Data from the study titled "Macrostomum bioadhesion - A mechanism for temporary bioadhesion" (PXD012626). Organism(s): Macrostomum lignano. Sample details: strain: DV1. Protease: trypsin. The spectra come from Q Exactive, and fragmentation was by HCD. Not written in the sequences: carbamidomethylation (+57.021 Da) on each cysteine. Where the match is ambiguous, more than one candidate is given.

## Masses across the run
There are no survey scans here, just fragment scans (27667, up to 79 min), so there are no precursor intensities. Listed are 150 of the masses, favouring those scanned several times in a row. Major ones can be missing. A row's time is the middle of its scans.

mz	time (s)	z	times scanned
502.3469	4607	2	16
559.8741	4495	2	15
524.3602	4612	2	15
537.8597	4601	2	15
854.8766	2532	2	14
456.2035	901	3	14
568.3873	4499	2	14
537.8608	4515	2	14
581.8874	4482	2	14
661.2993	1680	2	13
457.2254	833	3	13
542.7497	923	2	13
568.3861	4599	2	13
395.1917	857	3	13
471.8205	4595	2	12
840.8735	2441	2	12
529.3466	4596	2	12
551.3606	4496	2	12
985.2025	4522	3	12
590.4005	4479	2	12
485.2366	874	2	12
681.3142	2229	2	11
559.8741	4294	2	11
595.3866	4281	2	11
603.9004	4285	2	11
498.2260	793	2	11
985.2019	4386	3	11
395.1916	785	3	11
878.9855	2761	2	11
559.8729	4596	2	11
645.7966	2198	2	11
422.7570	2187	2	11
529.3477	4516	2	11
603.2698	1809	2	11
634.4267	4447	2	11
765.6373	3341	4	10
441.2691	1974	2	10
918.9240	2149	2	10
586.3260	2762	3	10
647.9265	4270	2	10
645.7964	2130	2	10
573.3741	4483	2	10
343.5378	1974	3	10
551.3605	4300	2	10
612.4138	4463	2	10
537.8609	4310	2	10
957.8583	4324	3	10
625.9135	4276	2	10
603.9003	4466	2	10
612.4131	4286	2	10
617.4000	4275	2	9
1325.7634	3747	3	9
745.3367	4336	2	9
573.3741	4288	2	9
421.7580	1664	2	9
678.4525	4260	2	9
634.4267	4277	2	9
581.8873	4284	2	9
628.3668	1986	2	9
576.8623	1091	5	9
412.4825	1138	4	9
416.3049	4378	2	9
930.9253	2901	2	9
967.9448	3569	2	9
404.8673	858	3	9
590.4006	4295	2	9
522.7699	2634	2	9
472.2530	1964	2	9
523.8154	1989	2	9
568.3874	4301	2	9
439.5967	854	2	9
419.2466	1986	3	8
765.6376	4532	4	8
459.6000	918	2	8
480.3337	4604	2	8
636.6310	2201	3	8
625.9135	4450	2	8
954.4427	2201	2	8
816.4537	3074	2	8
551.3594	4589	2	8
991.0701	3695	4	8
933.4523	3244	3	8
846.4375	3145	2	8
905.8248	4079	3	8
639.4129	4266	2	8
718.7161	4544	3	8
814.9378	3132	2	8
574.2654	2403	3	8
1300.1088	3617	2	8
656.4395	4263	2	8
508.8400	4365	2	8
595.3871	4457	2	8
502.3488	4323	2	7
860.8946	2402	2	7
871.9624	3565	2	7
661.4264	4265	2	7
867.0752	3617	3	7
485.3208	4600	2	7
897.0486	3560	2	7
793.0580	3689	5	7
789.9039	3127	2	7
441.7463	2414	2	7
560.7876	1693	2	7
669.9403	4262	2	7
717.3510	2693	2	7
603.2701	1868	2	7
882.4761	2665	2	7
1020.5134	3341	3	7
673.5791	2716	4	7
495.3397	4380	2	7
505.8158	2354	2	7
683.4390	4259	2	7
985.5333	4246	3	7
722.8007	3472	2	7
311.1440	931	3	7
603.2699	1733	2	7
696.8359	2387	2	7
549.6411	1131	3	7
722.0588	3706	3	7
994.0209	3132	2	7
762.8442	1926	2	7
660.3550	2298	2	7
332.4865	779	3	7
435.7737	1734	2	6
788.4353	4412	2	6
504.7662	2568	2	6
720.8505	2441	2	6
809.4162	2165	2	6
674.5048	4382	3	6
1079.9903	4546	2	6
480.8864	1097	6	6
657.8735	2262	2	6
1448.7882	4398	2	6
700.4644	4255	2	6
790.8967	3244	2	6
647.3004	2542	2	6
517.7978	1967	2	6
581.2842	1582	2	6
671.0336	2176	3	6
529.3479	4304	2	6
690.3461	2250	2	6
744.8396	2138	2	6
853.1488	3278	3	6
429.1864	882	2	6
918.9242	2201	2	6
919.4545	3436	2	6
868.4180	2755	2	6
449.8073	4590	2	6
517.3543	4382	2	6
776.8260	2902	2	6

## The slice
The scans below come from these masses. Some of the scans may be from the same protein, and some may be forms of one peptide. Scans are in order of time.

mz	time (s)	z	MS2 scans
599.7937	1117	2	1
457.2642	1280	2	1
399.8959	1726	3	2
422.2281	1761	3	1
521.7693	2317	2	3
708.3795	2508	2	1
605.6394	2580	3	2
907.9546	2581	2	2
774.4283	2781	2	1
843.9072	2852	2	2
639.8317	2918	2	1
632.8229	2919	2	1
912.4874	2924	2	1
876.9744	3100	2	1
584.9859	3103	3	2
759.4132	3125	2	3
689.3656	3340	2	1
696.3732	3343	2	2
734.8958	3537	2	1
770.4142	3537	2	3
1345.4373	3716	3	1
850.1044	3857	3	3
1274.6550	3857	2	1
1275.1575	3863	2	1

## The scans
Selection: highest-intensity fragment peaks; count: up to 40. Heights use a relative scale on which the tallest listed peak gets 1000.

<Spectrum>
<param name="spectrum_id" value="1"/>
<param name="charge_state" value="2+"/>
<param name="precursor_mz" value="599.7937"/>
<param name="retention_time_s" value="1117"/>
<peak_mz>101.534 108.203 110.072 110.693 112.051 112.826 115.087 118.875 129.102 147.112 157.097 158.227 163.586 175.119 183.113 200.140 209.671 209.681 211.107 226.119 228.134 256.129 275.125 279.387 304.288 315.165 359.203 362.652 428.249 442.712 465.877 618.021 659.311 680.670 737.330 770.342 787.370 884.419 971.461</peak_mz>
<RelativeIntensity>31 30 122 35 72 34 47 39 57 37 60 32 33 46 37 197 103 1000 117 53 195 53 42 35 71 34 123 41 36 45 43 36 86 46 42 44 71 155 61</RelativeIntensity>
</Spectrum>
Best match: NLSPQGGGEPSR (prob. 99%)
Protein: superoxide dismutase (A0A1I8HE25)
Fragment assignments: a2 at 200.140; b2 at 228.134; y9 at 884.419; y3 at 359.203; b2-NH3 at 211.107; y7 at 659.311; y8 at 787.370; y10 at 971.461; y1 at 175.119; y9++ at 442.712; y8-NH3 at 770.342; b3 at 315.165

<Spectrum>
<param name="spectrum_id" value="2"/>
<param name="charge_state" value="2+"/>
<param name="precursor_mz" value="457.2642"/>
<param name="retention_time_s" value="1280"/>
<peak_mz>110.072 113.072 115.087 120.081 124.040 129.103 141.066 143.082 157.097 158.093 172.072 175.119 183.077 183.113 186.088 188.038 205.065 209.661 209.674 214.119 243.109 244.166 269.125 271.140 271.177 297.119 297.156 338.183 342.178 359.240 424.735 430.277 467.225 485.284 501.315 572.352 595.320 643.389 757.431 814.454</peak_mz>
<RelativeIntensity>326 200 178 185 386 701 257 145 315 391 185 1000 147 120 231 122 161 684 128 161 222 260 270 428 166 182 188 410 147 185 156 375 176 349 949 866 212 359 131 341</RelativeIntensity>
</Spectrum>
Best match: VGNAAAAAIR (prob. 99%)
Protein: Peptidase M14 domain-containing protein (BOX15_Mlig024556g1, A0A267EMH0)
Fragment assignments: y1 at 175.119; y5 at 501.315; y6 at 572.352; a2 at 129.103; b3 at 271.140; y1-NH3 at 158.093; y4 at 430.277; y7 at 643.389; y9 at 814.454; b2 at 157.097; NA internal at 186.088; GNA internal at 243.109; y3 at 359.240; GN internal at 172.072; AA-CO internal at 115.087; b6-NH3 at 467.225; y2-NH3 at 271.177; AAA internal at 214.119; b4 at 342.178; AA internal at 143.082; y8 at 757.431

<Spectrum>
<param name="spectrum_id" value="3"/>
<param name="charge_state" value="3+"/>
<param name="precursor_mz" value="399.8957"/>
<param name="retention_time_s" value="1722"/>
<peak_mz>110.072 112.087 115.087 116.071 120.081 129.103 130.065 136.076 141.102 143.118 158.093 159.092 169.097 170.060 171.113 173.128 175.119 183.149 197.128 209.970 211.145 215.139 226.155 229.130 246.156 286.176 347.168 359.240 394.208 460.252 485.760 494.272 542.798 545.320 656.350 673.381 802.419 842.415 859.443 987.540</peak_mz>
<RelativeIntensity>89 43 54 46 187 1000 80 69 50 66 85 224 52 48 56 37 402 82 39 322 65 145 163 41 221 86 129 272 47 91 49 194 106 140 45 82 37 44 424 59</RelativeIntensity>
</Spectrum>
Best match: IPKGEQWLAR (prob. 99%)
Protein: glutathione transferase (A0A1I8I9P1)
Fragment assignments: y7 at 859.443; y1 at 175.119; y3 at 359.240; imm W at 159.092; y2 at 246.156; y8++ at 494.272; PK internal at 226.155; y4 at 545.320; y9++ at 542.798; y1-NH3 at 158.093; y5 at 673.381; a2 at 183.149; b2 at 211.145; y8 at 987.540; y8-NH3++ at 485.760; y5-NH3 at 656.350; y7-NH3 at 842.415; imm R-NH3 at 112.087; y2-NH3 at 229.130; y6 at 802.419

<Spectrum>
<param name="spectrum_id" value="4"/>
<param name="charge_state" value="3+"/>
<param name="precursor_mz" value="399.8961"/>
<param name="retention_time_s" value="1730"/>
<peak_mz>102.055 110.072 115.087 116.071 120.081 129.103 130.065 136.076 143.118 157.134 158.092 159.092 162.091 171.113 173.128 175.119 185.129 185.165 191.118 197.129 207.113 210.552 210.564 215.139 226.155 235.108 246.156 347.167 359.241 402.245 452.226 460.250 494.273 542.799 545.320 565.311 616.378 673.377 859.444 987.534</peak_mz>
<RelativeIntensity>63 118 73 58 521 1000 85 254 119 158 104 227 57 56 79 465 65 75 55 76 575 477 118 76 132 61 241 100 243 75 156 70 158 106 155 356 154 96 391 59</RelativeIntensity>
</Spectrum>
Same precursor as scan 3 and at about the same time. Shared peaks include scan 3's y2, y3, y4, y5, y7, y8, y8++ and y9++.
Best match: IPKGEQWLAR (prob. 99%)
Protein: glutathione transferase (A0A1I8I9P1)
Fragment assignments: y1 at 175.119; y7 at 859.444; y3 at 359.241; y2 at 246.156; imm W at 159.092; y8++ at 494.273; y4 at 545.320; y9++ at 542.799; y1-NH3 at 158.092; y5 at 673.377; imm E at 102.055; y8 at 987.534

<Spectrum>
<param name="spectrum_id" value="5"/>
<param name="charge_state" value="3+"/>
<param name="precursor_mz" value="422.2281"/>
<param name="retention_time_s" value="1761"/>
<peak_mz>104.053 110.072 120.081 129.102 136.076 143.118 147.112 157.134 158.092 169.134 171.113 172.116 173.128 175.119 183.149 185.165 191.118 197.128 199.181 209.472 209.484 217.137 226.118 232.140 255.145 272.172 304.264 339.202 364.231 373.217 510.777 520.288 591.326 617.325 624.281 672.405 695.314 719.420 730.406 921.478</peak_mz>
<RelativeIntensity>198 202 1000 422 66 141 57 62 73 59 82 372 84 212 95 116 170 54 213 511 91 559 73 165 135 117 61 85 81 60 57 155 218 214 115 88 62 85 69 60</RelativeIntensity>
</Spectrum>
Best match: unassigned

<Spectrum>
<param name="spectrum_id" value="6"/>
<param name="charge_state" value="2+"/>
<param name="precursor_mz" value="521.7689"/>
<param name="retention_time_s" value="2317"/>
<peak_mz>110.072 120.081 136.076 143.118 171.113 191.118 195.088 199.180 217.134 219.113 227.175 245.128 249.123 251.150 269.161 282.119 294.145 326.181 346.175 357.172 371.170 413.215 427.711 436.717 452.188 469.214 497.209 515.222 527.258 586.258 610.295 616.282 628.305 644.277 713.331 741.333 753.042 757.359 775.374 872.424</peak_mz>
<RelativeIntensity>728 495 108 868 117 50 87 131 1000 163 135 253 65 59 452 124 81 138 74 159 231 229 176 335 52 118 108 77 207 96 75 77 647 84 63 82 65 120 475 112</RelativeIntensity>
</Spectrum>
Best match: GLPFTNSGHL (prob. 99%)
Protein: glutathione transferase (A0A1I8I9P1)
Fragment assignments: PF-CO internal at 217.134; a2 at 143.118; imm H at 110.072; y6 at 628.305; imm F at 120.081; y7 at 775.374; y2 at 269.161; y8++ at 436.717; PF internal at 245.128; y4 at 413.215; y5 at 527.258; y8-H2O++ at 427.711; y3 at 326.181; SGH internal at 282.119; b2 at 171.113; y8 at 872.424; GH internal at 195.088; y6-H2O at 610.295; PFT internal at 346.175; FT internal at 249.123; y2-H2O at 251.150

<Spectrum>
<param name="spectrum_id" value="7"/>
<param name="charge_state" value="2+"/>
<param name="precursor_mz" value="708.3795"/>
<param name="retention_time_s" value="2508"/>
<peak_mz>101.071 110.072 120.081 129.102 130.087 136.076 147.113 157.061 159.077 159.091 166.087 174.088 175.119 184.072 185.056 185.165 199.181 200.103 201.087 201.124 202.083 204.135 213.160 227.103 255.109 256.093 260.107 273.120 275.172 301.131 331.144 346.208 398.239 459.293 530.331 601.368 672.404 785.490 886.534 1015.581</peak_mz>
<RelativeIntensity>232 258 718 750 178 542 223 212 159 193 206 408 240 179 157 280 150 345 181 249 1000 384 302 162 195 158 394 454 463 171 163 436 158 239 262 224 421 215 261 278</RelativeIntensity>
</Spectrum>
Best match: NSAQETLAAALAAGK (prob. 99%)
Protein: superoxide dismutase (A0A1I8HE25)
Fragment assignments: b2 at 202.083; y1-H2O at 129.102; y3 at 275.172; b3 at 273.120; y4 at 346.208; y8 at 672.404; a2 at 174.088; y2 at 204.135; AQ internal at 200.103; y11 at 1015.581; y6 at 530.331; y10 at 886.534; y5 at 459.293; imm Q at 101.071; y7 at 601.368; y1 at 147.113; y9 at 785.490; b3-H2O at 255.109; b2-H2O at 184.072; y1-NH3 at 130.087; SA internal at 159.077; b3-NH3 at 256.093; b2-NH3 at 185.056

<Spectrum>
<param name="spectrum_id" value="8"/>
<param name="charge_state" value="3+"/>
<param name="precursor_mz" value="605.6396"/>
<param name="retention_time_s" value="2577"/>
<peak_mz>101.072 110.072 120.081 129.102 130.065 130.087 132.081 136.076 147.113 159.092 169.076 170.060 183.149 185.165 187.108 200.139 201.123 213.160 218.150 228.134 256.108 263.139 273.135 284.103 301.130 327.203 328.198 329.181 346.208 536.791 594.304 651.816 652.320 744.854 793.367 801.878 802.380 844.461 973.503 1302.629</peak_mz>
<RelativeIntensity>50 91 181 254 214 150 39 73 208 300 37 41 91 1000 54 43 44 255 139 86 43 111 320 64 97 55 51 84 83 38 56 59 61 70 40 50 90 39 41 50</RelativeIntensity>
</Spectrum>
Best match: VINWDDVENRLDQAK (prob. 99%)
Protein: superoxide dismutase (A0A1I8HE25)
Fragment assignments: a2 at 185.165; NW-CO internal at 273.135; imm W at 159.092; b2 at 213.160; y1-H2O at 129.102; y1 at 147.113; y1-NH3 at 130.087; y2 at 218.150; NW internal at 301.130; y13++ 13C at 802.380; IN internal at 228.134; y3-NH3 at 329.181; y3 at 346.208; y12++ at 744.854; y11++ 13C at 652.320; y11++ at 651.816; y10++ at 594.304; b3 at 327.203; y3-H2O at 328.198; y13++ at 801.878; imm Q at 101.072; y11 at 1302.629; y2-NH3 at 201.123; y2-H2O at 200.139; y8 at 973.503; y13-NH3++ at 793.367; y7 at 844.461; y9++ at 536.791

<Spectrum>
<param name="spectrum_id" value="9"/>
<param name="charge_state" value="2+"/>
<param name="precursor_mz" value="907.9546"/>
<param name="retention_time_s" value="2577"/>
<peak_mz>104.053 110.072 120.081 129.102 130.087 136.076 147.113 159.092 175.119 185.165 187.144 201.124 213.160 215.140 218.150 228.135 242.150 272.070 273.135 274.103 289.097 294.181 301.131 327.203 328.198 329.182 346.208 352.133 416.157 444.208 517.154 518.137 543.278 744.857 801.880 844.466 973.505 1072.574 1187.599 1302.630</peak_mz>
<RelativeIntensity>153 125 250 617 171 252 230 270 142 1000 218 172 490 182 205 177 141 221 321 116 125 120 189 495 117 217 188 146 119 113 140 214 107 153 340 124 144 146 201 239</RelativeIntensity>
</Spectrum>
The same neutral mass as scan 8, in a different charge state and at about the same time. Shared peaks include scan 8's y1, y2, y3, y7, y8, y11, y12++ and y13++.
Best match: VINWDDVENRLDQAK (prob. 99%)
Protein: superoxide dismutase (A0A1I8HE25)
Fragment assignments: a2 at 185.165; y1-H2O at 129.102; b3 at 327.203; b2 at 213.160; y13++ at 801.880; NW-CO internal at 273.135; imm W at 159.092; y11 at 1302.630; y1 at 147.113; y3-NH3 at 329.182; y2 at 218.150; y10 at 1187.599; NW internal at 301.131; y3 at 346.208; IN internal at 228.135; y2-NH3 at 201.124; y1-NH3 at 130.087; y12++ at 744.857; y9 at 1072.574; y8 at 973.505; y7 at 844.466; NWD internal at 416.157; y3-H2O at 328.198; y4-NH3 at 444.208

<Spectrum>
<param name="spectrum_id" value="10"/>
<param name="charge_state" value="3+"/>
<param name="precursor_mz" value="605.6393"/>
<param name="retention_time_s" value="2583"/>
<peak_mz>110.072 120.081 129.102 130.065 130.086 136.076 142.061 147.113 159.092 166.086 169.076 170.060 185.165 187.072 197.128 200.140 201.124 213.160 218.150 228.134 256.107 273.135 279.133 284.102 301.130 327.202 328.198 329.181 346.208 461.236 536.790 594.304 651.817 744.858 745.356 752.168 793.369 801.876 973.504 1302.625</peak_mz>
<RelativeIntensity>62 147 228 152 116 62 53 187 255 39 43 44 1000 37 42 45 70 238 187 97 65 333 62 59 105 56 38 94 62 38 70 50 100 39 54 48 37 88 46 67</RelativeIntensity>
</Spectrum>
Same precursor as scan 8 and at about the same time. The peaks in common include scan 8's y3, y8, y9++, y10++, y11, y11++, y12++ and y13++.
Best match: VINWDDVENRLDQAK (prob. 99%)
Protein: superoxide dismutase (A0A1I8HE25)
Fragment assignments: a2 at 185.165; NW-CO internal at 273.135; imm W at 159.092; b2 at 213.160; y1-H2O at 129.102; y1 at 147.113; y2 at 218.150; y1-NH3 at 130.086; NW internal at 301.130; y11++ at 651.817; IN internal at 228.134; y3-NH3 at 329.181; y13++ at 801.876; y2-NH3 at 201.124; y9++ at 536.790; y11 at 1302.625; y3 at 346.208; b3 at 327.202; y12++ 13C at 745.356; y10++ at 594.304; y8 at 973.504; y2-H2O at 200.140; y12++ at 744.858; y4 at 461.236; y3-H2O at 328.198; y13-NH3++ at 793.369

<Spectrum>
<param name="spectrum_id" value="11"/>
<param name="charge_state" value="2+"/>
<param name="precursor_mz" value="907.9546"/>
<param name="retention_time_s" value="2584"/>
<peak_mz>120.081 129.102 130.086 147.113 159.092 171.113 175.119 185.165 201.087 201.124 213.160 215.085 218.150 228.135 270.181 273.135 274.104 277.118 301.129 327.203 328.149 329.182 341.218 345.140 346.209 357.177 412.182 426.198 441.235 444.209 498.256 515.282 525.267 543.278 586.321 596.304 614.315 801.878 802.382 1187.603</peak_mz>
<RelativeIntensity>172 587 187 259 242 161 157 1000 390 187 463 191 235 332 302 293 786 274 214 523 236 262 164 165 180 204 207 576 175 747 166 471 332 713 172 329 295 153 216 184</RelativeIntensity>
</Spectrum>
Same precursor as scan 9 and at about the same time. Recurring here: that scan's b2, b3, y1, y2, y3, y10 and y13++.
Best match: VINWDDVENRLDQAK (prob. 90%)
Protein: superoxide dismutase (A0A1I8HE25)
Fragment assignments: a2 at 185.165; y4-NH3 at 444.209; y1-H2O at 129.102; b3 at 327.203; b2 at 213.160; y3-NH3 at 329.182; y1 at 147.113; imm W at 159.092; y2 at 218.150; y13++ 13C at 802.382; LDQ internal at 357.177; y1-NH3 at 130.086; y2-NH3 at 201.124; y10 at 1187.603; y3 at 346.209; y13++ at 801.878

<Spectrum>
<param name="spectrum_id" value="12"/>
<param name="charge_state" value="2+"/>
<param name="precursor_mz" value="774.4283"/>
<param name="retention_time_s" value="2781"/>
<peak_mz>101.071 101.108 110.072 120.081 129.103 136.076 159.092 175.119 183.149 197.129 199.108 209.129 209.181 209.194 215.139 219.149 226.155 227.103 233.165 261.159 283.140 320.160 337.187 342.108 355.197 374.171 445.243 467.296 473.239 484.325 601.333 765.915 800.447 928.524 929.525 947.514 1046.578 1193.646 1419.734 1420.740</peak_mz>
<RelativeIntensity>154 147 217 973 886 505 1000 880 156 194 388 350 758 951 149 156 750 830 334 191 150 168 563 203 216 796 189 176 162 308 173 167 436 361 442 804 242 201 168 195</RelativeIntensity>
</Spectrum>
Best match: KPEFVFGQMPVLR (prob. 90%)
Protein: glutathione transferase (A0A1I8I9P1)
Fragment assignments: imm F at 120.081; y1 at 175.119; PE internal at 227.103; y8 at 947.514; PEF internal at 374.171; b2 at 226.155; b3-H2O at 337.187; y7 at 800.447; PE-CO internal at 199.108; b2-NH3 at 209.129; y4 at 484.325; y9 at 1046.578; b3 at 355.197; y10 at 1193.646; y12 13C at 1420.740; PV internal at 197.129; y4-NH3 at 467.296; b5 at 601.333; y12 at 1419.734; parent-NH3++ at 765.915; PEFV internal at 473.239; imm Q at 101.071; a1 at 101.108

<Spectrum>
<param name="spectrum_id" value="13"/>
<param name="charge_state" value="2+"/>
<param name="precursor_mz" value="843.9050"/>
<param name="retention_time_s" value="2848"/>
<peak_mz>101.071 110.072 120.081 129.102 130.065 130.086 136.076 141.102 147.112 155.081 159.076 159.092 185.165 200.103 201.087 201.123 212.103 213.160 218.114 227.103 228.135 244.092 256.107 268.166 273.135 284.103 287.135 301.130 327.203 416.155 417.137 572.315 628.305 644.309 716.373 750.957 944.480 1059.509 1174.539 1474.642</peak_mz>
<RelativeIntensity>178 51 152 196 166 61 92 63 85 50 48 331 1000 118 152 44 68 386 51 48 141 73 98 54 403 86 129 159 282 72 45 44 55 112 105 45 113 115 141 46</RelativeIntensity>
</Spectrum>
Against scan 9, the neutral mass is about 128.10 Da lighter. Recurring here: that scan's b2 and b3. Moved by the same mass: scan 9's y3 to 218.114 (y2 here), y7 to 716.373 (y6 here), y9 to 944.480 (y8 here), y10 to 1059.509 (y9 here), y11 to 1174.539 (y10 here).
Best match: VINWDDVENRLDQA (prob. 99%)
Protein: superoxide dismutase (A0A1I8HE25)
Fragment assignments: a2 at 185.165; NW-CO internal at 273.135; b2 at 213.160; imm W at 159.092; b3 at 327.203; imm Q at 101.071; NW internal at 301.130; y2-NH3 at 201.087; y10 at 1174.539; IN internal at 228.135; y2-H2O at 200.103; y9 at 1059.509; y8 at 944.480; y6 at 716.373; EN internal at 244.092; NWD internal at 416.155; b5 at 628.305; y2 at 218.114; y12 at 1474.642

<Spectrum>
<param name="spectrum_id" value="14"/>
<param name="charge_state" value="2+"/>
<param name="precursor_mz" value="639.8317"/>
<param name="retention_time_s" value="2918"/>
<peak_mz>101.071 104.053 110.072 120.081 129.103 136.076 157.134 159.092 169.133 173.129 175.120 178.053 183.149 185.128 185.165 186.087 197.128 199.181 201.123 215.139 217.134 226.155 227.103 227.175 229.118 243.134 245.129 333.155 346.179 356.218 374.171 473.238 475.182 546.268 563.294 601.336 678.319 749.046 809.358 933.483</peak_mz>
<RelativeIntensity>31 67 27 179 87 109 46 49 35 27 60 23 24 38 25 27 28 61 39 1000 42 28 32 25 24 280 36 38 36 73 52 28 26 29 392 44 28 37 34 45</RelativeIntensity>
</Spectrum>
Best match: KPEFVFGQMPV (prob. 70%)
Protein: glutathione transferase (A0A1I8I9P1), if the peptide is right
Fragment assignments: y2 at 215.139; imm F at 120.081; imm M at 104.053; PEF internal at 374.171; b8 at 933.483; b5 at 601.336; FGQ internal at 333.155; y3 at 346.179; PE internal at 227.103; imm Q at 101.071; PEFV internal at 473.238; y2-H2O at 197.128; b2 at 226.155; GQ internal at 186.087

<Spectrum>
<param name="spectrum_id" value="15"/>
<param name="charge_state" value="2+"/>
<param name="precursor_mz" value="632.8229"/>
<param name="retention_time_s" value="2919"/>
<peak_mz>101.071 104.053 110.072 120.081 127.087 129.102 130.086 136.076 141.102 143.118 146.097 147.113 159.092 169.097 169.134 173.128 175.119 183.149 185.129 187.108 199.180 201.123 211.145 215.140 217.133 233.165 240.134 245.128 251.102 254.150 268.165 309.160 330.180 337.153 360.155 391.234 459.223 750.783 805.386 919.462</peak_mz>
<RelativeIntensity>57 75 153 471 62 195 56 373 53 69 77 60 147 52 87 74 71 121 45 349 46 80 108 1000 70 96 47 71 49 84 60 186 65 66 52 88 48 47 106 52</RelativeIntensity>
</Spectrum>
Best match: KPDFVFGQMPV (prob. 50%)
Protein: a variant or close relative of glutathione transferase (A0A1I8I9P1), if the peptide is right
Fragment assignments: y2 at 215.140; imm F at 120.081; imm M at 104.053; imm Q at 101.071; b8 at 919.462; PDF internal at 360.155; PDFV internal at 459.223

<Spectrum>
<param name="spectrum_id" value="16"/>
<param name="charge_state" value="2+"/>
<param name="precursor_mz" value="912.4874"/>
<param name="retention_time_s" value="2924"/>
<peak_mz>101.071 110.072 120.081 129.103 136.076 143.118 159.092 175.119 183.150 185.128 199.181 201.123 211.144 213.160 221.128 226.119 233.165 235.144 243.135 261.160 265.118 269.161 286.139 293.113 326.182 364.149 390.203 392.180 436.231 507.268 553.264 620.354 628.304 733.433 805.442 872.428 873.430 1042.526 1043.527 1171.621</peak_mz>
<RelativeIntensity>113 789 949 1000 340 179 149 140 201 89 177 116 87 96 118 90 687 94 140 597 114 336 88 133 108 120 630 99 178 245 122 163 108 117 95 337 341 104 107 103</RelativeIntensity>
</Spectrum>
Best match: FLEYVKGLPFTNSGHL at M+2 (prob. 99%)
Protein: glutathione transferase (A0A1I8I9P1)
Fragment assignments: imm F at 120.081; imm H at 110.072; a2 at 233.165; b3 at 390.203; b2 at 261.160; y8 13C at 873.430; imm Y at 136.076; y8 at 872.428; y2 at 269.161; LP-CO internal at 183.150; LE internal at 243.135; EY internal at 293.113; b4 at 553.264; EY-CO internal at 265.118; y3 at 326.182; y6 at 628.304; y10 13C at 1043.527; y10 at 1042.526; EYV internal at 392.180; LP internal at 211.144

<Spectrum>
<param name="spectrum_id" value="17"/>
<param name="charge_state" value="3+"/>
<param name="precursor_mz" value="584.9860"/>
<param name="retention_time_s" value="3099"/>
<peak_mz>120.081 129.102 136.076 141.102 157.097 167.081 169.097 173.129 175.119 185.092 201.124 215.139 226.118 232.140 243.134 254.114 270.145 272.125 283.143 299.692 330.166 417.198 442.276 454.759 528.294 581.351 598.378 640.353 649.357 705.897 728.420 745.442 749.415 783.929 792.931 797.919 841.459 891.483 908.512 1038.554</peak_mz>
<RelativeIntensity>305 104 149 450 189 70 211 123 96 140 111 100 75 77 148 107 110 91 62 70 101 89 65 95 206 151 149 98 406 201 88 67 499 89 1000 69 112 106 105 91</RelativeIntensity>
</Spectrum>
Best match: APSSLELFYFPIRGR (prob. 99%)
Protein: glutathione transferase (A0A1I8I9P1)
Fragment assignments: y13++ at 792.931; y12++ at 749.415; a2 at 141.102; y10++ at 649.357; imm F at 120.081; b2 at 169.097; y8++ at 528.294; y11++ at 705.897; PS-CO internal at 157.097; y5-NH3 at 581.351; imm Y at 136.076; y5 at 598.378; LE internal at 243.134; PS internal at 185.092; SL-CO internal at 173.129; y14++ at 841.459; SL internal at 201.124; PSS-H2O internal at 254.114; y7-NH3 at 891.483; y7 at 908.512; SLE internal at 330.166; LE-CO internal at 215.139; y10-H2O++ at 640.353; y1 at 175.119; y7++ at 454.759; PSS internal at 272.125; y8-NH3 at 1038.554; y13-H2O++ at 783.929; SSLE internal at 417.198; y6-NH3 at 728.420; y2 at 232.140; y5++ at 299.692; PS-H2O internal at 167.081; y6 at 745.442

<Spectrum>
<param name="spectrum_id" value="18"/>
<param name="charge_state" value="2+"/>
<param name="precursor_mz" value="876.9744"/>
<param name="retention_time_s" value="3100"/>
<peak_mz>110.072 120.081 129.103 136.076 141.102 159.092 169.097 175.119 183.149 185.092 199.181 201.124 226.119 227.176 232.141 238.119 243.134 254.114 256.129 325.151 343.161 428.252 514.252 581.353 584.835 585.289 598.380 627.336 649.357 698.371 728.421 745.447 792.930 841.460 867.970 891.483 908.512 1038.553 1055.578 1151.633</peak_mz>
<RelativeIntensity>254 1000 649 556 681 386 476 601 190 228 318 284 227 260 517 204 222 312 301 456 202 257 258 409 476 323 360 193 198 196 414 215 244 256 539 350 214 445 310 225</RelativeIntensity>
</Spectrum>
Same neutral mass as scan 17, in a different charge state and at about the same time. Shared peaks include scan 17's y1, y2, y5, y6, y7, y10++, y13++ and y14++.
Best match: APSSLELFYFPIRGR (prob. 99%)
Protein: glutathione transferase (A0A1I8I9P1)
Fragment assignments: imm F at 120.081; a2 at 141.102; y1 at 175.119; imm Y at 136.076; parent-H2O++ at 867.970; y2 at 232.141; y9++ at 584.835; b2 at 169.097; b4-H2O at 325.151; y8-NH3 at 1038.553; y6-NH3 at 728.421; y5-NH3 at 581.353; y5 at 598.380; y7-NH3 at 891.483; b6 at 585.289; y8 at 1055.578; b3 at 256.129; SL internal at 201.124; PSSLE internal at 514.252; y14++ at 841.460; y13++ at 792.930; PS internal at 185.092; y9-NH3 at 1151.633; LE internal at 243.134; y6 at 745.447; y7 at 908.512; b3-H2O at 238.119; b4 at 343.161; y10++ at 649.357; b7 at 698.371; PSSLEL internal at 627.336

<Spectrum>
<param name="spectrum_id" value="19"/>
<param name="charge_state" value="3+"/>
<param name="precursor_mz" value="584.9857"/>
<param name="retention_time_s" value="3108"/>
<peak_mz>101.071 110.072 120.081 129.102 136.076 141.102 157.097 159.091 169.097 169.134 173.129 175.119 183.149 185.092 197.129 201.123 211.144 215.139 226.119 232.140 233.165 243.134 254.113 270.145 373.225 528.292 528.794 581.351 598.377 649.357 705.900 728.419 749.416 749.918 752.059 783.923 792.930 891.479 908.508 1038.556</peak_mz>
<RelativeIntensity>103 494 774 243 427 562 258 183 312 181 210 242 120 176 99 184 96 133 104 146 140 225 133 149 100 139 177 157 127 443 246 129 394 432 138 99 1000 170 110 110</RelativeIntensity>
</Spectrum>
The same precursor as scan 17 and at about the same time. Shared peaks include that scan's y2, y5, y7, y8++, y10++, y11++, y12++ and y13++.
Best match: APSSLELFYFPIRGR (prob. 99%)
Protein: glutathione transferase (A0A1I8I9P1)
Fragment assignments: y13++ at 792.930; imm F at 120.081; a2 at 141.102; y10++ at 649.357; y12++ 13C at 749.918; imm Y at 136.076; y12++ at 749.416; b2 at 169.097; PS-CO internal at 157.097; y11++ at 705.900; y1 at 175.119; LE internal at 243.134; SL-CO internal at 173.129; SL internal at 201.123; y8++ 13C at 528.794; PS internal at 185.092; y7-NH3 at 891.479; y5-NH3 at 581.351; y2 at 232.140; y8++ at 528.292; LE-CO internal at 215.139; y6-NH3 at 728.419; y5 at 598.377; PI-CO internal at 183.149; y7 at 908.508; y8-NH3 at 1038.556; y6++ at 373.225; y13-H2O++ at 783.923; PI internal at 211.144

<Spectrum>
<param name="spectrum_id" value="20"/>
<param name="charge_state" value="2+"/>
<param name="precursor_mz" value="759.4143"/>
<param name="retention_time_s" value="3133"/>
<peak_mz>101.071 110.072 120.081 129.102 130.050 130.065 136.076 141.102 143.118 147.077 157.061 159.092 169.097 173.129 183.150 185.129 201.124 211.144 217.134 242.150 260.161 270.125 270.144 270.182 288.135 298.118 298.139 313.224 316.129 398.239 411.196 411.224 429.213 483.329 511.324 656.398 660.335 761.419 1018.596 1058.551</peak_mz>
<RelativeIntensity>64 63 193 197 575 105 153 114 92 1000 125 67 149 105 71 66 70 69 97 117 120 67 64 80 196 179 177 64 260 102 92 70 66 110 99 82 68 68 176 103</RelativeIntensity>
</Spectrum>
Best match: EWLAPATLNYIVK (prob. 60%)
Protein: Peptidase M14 domain-containing protein (BOX15_Mlig024556g1, A0A267EMH0), if the peptide is right
Fragment assignments: b2 at 316.129; y1-H2O at 129.102; a2 at 288.135; b2-H2O at 298.118; y9 at 1018.596; imm Y at 136.076; b3-H2O at 411.196; PATLNY internal at 660.335; imm W at 159.092; b3 at 429.213; PAT internal at 270.144

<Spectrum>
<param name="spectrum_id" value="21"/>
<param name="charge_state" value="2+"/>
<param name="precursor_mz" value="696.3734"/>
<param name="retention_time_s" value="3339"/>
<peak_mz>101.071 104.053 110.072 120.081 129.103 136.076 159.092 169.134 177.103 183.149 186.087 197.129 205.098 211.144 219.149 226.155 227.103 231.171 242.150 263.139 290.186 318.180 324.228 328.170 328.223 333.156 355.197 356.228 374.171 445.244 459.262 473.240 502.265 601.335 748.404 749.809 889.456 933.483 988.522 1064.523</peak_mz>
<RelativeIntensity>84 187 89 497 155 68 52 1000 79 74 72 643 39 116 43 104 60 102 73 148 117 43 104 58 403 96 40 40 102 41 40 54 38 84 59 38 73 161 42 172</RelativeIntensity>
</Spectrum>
Compared with scan 12, the neutral mass is about 156.11 Da lighter. Recurring here: that scan's b2, b3 and b5. Shifted by that mass: that scan's y4 to 328.223 (y3 here).
Best match: KPEFVFGQMPVL (prob. 99%)
Protein: glutathione transferase (A0A1I8I9P1)
Fragment assignments: imm F at 120.081; y3 at 328.223; imm M at 104.053; b9 at 1064.523; b8 at 933.483; b2 at 226.155; PEF internal at 374.171; y2 at 231.171; FGQ internal at 333.156; b5 at 601.335; imm Q at 101.071; b6 at 748.404; MPV internal at 328.170; PEFV internal at 473.240; b3 at 355.197; y4 at 459.262; b4 at 502.265

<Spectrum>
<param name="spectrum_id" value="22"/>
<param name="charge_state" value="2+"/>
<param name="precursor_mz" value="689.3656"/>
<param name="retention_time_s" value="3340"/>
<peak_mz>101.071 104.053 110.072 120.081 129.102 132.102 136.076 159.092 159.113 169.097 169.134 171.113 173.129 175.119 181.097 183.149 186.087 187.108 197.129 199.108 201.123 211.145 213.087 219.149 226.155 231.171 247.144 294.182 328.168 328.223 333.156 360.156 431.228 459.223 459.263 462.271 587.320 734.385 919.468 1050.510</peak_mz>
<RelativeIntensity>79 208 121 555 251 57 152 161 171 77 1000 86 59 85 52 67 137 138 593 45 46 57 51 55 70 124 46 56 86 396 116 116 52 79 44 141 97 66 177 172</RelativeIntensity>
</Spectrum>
Best match: KPDFVFGQMPVL (prob. 99%)
Protein: a variant or close relative of glutathione transferase (A0A1I8I9P1)
Fragment assignments: imm F at 120.081; y3 at 328.223; imm M at 104.053; b8 at 919.468; b9 at 1050.510; y2 at 231.171; PDF internal at 360.156; FGQ internal at 333.156; b5 at 587.320; MPV internal at 328.168; PDFV internal at 459.223; imm Q at 101.071; b2 at 226.155; b6 at 734.385; y1 at 132.102; y4 at 459.263

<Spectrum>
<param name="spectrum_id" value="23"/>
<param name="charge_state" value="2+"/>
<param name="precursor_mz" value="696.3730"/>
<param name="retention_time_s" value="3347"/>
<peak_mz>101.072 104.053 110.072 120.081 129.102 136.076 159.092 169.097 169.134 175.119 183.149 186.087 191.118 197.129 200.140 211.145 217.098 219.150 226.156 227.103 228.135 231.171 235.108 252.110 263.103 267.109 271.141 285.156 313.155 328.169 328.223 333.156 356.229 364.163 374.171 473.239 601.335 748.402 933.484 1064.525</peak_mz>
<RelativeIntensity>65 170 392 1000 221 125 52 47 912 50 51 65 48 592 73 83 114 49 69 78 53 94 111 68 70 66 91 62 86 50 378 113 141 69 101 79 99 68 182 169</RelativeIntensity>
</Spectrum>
Same precursor as scan 21 and at about the same time. Recurring here: scan 21's b2, b5, b6, b8, b9, y2 and y3.
Best match: KPEFVFGQMPVL (prob. 99%)
Protein: glutathione transferase (A0A1I8I9P1)
Fragment assignments: imm F at 120.081; y3 at 328.223; b8 at 933.484; imm M at 104.053; b9 at 1064.525; FGQ internal at 333.156; PEF internal at 374.171; b5 at 601.335; y2 at 231.171; PEFV internal at 473.239; b2 at 226.156; b6 at 748.402; imm Q at 101.072; MPV internal at 328.169

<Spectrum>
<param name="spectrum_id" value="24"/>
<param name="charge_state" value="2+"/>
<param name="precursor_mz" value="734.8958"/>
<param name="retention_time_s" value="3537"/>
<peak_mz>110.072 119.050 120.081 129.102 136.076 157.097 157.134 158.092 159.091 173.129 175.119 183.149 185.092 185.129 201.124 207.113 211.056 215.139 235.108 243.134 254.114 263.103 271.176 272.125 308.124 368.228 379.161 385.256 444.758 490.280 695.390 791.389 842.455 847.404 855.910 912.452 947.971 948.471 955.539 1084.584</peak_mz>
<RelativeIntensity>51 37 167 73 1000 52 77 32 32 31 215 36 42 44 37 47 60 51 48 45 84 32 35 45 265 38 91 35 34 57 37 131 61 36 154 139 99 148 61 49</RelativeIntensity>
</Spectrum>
Best match: PSSLELFYFPIR (prob. 99%)
Protein: glutathione transferase (A0A1I8I9P1)
Fragment assignments: imm Y at 136.076; y1 at 175.119; imm F at 120.081; b3-H2O at 254.114; y6 at 842.455; y7 at 955.539; a2 at 157.097; LE-CO internal at 215.139; y8 at 1084.584; b3 at 272.125; LE internal at 243.134; b2 at 185.092; y3-NH3 at 368.228; SL internal at 201.124; y5 at 695.390; y3 at 385.256; y2-NH3 at 271.176; y1-NH3 at 158.092; SL-CO internal at 173.129

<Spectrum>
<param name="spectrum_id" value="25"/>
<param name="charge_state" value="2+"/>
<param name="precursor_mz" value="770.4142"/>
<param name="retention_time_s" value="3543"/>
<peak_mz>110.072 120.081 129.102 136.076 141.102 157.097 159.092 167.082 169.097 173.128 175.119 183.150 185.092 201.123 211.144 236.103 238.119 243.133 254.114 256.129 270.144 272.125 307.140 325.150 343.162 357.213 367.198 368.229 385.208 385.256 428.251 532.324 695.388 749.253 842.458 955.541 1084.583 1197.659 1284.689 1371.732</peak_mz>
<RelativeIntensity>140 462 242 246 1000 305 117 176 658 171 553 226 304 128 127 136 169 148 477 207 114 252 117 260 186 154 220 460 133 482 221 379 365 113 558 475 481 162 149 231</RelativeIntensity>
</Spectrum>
Against scan 24, the neutral mass is about 71.04 Da heavier. Shared peaks include scan 24's y1, y3, y5, y6, y7 and y8. Shifted by that mass: scan 24's b2 to 256.129 (b3 here), b3 to 343.162 (b4 here).
Best match: APSSLELFYFPIR (prob. 99%)
Protein: glutathione transferase (A0A1I8I9P1)
Fragment assignments: a2 at 141.102; b2 at 169.097; y6 at 842.458; y1 at 175.119; y3 at 385.256; y8 at 1084.583; PSS-H2O internal at 254.114; y7 at 955.541; imm F at 120.081; y3-NH3 at 368.229; y4 at 532.324; y5 at 695.388; PS-CO internal at 157.097; PS internal at 185.092; b4-H2O at 325.150; PSS internal at 272.125; imm Y at 136.076; y11 at 1371.732; PI-CO internal at 183.150; b3 at 256.129; b4 at 343.162; PS-H2O internal at 167.082; SL-CO internal at 173.128; b3-H2O at 238.119; y9 at 1197.659; y10 at 1284.689; LE internal at 243.133; PSSL internal at 385.208; SL internal at 201.123; PI internal at 211.144

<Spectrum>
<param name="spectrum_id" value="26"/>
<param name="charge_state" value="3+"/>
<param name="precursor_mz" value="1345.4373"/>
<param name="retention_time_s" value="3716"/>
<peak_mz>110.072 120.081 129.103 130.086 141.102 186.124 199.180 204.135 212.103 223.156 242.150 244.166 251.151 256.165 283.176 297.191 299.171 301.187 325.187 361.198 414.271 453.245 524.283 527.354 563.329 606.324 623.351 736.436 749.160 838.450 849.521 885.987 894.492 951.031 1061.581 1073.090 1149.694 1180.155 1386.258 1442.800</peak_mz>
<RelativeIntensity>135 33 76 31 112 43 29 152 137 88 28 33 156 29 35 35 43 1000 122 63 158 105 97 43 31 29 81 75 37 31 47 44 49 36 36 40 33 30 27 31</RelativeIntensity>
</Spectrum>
Best match: no reliable match

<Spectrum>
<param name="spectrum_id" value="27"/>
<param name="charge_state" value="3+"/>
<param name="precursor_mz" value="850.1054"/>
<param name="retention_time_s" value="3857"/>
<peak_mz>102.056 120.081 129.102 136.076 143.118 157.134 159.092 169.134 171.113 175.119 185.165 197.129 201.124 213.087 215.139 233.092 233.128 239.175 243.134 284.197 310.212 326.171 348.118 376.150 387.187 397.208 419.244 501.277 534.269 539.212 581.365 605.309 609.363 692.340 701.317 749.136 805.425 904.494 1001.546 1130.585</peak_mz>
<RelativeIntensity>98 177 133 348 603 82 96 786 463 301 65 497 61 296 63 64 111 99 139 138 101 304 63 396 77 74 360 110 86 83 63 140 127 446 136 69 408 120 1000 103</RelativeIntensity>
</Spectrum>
Best match: AVLPDLPYDYSALEPVISADIMR (prob. 99%)
Protein: superoxide dismutase (A0A1I8HE25)
Fragment assignments: y9 at 1001.546; PV-CO internal at 169.134; a2 at 143.118; PV internal at 197.129; b2 at 171.113; y6 at 692.340; y7 at 805.425; PYD internal at 376.150; y3 at 419.244; imm Y at 136.076; LPD internal at 326.171; y1 at 175.119; PD internal at 213.087; y5 at 605.309; LE internal at 243.134; b3 at 284.197; PDLPYD internal at 701.317; b6 at 609.363; y8 at 904.494; y9++ at 501.277; y10 at 1130.585; VLP internal at 310.212; imm E at 102.056; y4 at 534.269; PYDY internal at 539.212; ISAD internal at 387.187; a6 at 581.365; LE-CO internal at 215.139; IS internal at 201.124

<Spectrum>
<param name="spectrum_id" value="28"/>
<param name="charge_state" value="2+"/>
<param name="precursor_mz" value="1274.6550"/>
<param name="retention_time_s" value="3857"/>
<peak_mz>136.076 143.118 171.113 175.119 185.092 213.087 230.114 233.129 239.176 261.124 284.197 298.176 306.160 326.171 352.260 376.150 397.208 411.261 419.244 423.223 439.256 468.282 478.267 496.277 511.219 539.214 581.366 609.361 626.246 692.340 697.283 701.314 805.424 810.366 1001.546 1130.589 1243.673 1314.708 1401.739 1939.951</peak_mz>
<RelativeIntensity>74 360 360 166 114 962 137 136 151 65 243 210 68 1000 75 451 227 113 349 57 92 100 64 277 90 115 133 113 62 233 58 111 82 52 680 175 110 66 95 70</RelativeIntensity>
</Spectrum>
Same neutral mass as scan 27, at another charge and at about the same time. Recurring here: that scan's b3, b6, y1, y3, y6, y7, y9 and y10.
Best match: AVLPDLPYDYSALEPVISADIMR (prob. 99%)
Protein: superoxide dismutase (A0A1I8HE25)
Fragment assignments: LPD internal at 326.171; PD internal at 213.087; y9 at 1001.546; PYD internal at 376.150; a2 at 143.118; b2 at 171.113; y3 at 419.244; b5 at 496.277; b3 at 284.197; y6 at 692.340; y10 at 1130.589; y1 at 175.119; PY-CO internal at 233.129; a6 at 581.366; PYDY internal at 539.214; PD-CO internal at 185.092; b6 at 609.361; PDLPYD internal at 701.314; y11 at 1243.673; a5 at 468.282; y13 at 1401.739; LPDL internal at 439.256; y7 at 805.424; imm Y at 136.076; y17 at 1939.951; y2 at 306.160; y12 at 1314.708; PY internal at 261.124; b5-H2O at 478.267; PYDYS internal at 626.246; PYDYSA internal at 697.283; PDLP internal at 423.223

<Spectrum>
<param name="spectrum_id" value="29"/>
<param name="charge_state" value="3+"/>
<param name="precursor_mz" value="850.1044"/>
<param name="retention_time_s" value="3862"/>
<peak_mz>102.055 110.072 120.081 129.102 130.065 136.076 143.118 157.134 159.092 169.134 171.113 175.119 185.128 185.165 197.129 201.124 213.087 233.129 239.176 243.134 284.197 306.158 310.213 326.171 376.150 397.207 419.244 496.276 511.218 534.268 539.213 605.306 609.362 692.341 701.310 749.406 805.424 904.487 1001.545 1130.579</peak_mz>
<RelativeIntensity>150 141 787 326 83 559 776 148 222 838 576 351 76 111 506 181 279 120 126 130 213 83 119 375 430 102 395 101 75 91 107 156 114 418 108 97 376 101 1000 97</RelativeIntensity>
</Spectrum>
The same precursor as scan 27 and at about the same time. Shared peaks include scan 27's y3, y4, y5, y6, y7, y8, y9 and y10.
Best match: AVLPDLPYDYSALEPVISADIMR (prob. 99%)
Protein: superoxide dismutase (A0A1I8HE25)
Fragment assignments: y9 at 1001.545; PV-CO internal at 169.134; a2 at 143.118; b2 at 171.113; imm Y at 136.076; PV internal at 197.129; PYD internal at 376.150; y6 at 692.341; y3 at 419.244; y7 at 805.424; LPD internal at 326.171; y1 at 175.119; PD internal at 213.087; b3 at 284.197; IS internal at 201.124; y5 at 605.306; imm E at 102.055; AL-CO internal at 157.134; LE internal at 243.134; VLP internal at 310.213; b6 at 609.362; PDLPYD internal at 701.310; PYDY internal at 539.213; y8 at 904.487; b5 at 496.276; y10 at 1130.579; y4 at 534.268; y2 at 306.158; AL internal at 185.128

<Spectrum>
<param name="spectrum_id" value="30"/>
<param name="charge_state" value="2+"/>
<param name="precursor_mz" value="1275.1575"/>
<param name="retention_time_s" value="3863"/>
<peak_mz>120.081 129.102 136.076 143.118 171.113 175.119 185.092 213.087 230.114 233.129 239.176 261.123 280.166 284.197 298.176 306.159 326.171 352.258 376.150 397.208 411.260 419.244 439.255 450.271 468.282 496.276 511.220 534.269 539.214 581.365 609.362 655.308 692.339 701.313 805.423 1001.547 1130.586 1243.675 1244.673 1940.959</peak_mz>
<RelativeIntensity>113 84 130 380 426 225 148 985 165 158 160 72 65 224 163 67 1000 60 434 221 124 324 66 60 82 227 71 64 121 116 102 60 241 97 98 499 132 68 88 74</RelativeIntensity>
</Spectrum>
Best match: AVLPDLPYDYSALEPVISADIMR at M+1 (prob. 99%)
Protein: superoxide dismutase (A0A1I8HE25)
Fragment assignments: LPD internal at 326.171; PD internal at 213.087; y9 at 1001.547; PYD internal at 376.150; b2 at 171.113; a2 at 143.118; y3 at 419.244; y6 at 692.339; b5 at 496.276; y1 at 175.119; b3 at 284.197; PY-CO internal at 233.129; PD-CO internal at 185.092; y10 at 1130.586; imm Y at 136.076; PYDY internal at 539.214; a6 at 581.365; b6 at 609.362; y7 at 805.423; PDLPYD internal at 701.313; y11 13C at 1244.673; a5 at 468.282; PY internal at 261.123; y11 at 1243.675; y2 at 306.159; LPDL internal at 439.255; y4 at 534.269

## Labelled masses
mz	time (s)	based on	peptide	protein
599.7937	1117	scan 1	NLSPQGGGEPSR	superoxide dismutase (A0A1I8HE25)
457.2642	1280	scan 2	VGNAAAAAIR	Peptidase M14 domain-containing protein (A0A267EMH0)
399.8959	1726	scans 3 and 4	IPKGEQWLAR	glutathione transferase (A0A1I8I9P1)
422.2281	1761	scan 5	not assigned	-
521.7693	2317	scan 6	GLPFTNSGHL	glutathione transferase (A0A1I8I9P1)
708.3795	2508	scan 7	NSAQETLAAALAAGK	superoxide dismutase (A0A1I8HE25)
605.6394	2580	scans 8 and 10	VINWDDVENRLDQAK	superoxide dismutase (A0A1I8HE25)
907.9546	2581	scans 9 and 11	VINWDDVENRLDQAK	superoxide dismutase (A0A1I8HE25)
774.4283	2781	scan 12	KPEFVFGQMPVLR	glutathione transferase (A0A1I8I9P1)
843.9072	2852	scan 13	VINWDDVENRLDQA	superoxide dismutase (A0A1I8HE25)
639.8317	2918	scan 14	KPEFVFGQMPV (uncertain)	glutathione transferase (A0A1I8I9P1), if the peptide is right
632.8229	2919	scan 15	KPDFVFGQMPV (uncertain)	a variant or close relative of glutathione transferase (A0A1I8I9P1), if the peptide is right
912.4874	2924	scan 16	FLEYVKGLPFTNSGHL at M+2	glutathione transferase (A0A1I8I9P1)
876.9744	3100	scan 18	APSSLELFYFPIRGR	glutathione transferase (A0A1I8I9P1)
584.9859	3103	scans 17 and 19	APSSLELFYFPIRGR	glutathione transferase (A0A1I8I9P1)
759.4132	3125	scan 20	EWLAPATLNYIVK (uncertain)	Peptidase M14 domain-containing protein (A0A267EMH0), if the peptide is right
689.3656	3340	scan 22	KPDFVFGQMPVL	a variant or close relative of glutathione transferase (A0A1I8I9P1)
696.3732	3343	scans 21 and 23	KPEFVFGQMPVL	glutathione transferase (A0A1I8I9P1)
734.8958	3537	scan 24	PSSLELFYFPIR	glutathione transferase (A0A1I8I9P1)
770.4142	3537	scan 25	APSSLELFYFPIR	glutathione transferase (A0A1I8I9P1)
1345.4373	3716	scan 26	not assigned	-
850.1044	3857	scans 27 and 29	AVLPDLPYDYSALEPVISADIMR	superoxide dismutase (A0A1I8HE25)
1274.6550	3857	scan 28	AVLPDLPYDYSALEPVISADIMR	superoxide dismutase (A0A1I8HE25)
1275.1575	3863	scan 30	AVLPDLPYDYSALEPVISADIMR at M+1	superoxide dismutase (A0A1I8HE25)

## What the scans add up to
- Scans 1, 7, 8, 9, 10, 11, 13, 27, 28, 29 and 30: 5 peptides of superoxide dismutase (A0A1I8HE25). These scans cover residues 135-157, 172-186, 213-224 and 316-330 of its 432 residues.
- Scans 3, 4, 6, 12, 16, 17, 18, 19, 21, 22, 23, 24 and 25: 9 peptides of glutathione transferase (A0A1I8I9P1) or of its close relatives. Scans 14 and 15 may belong here too.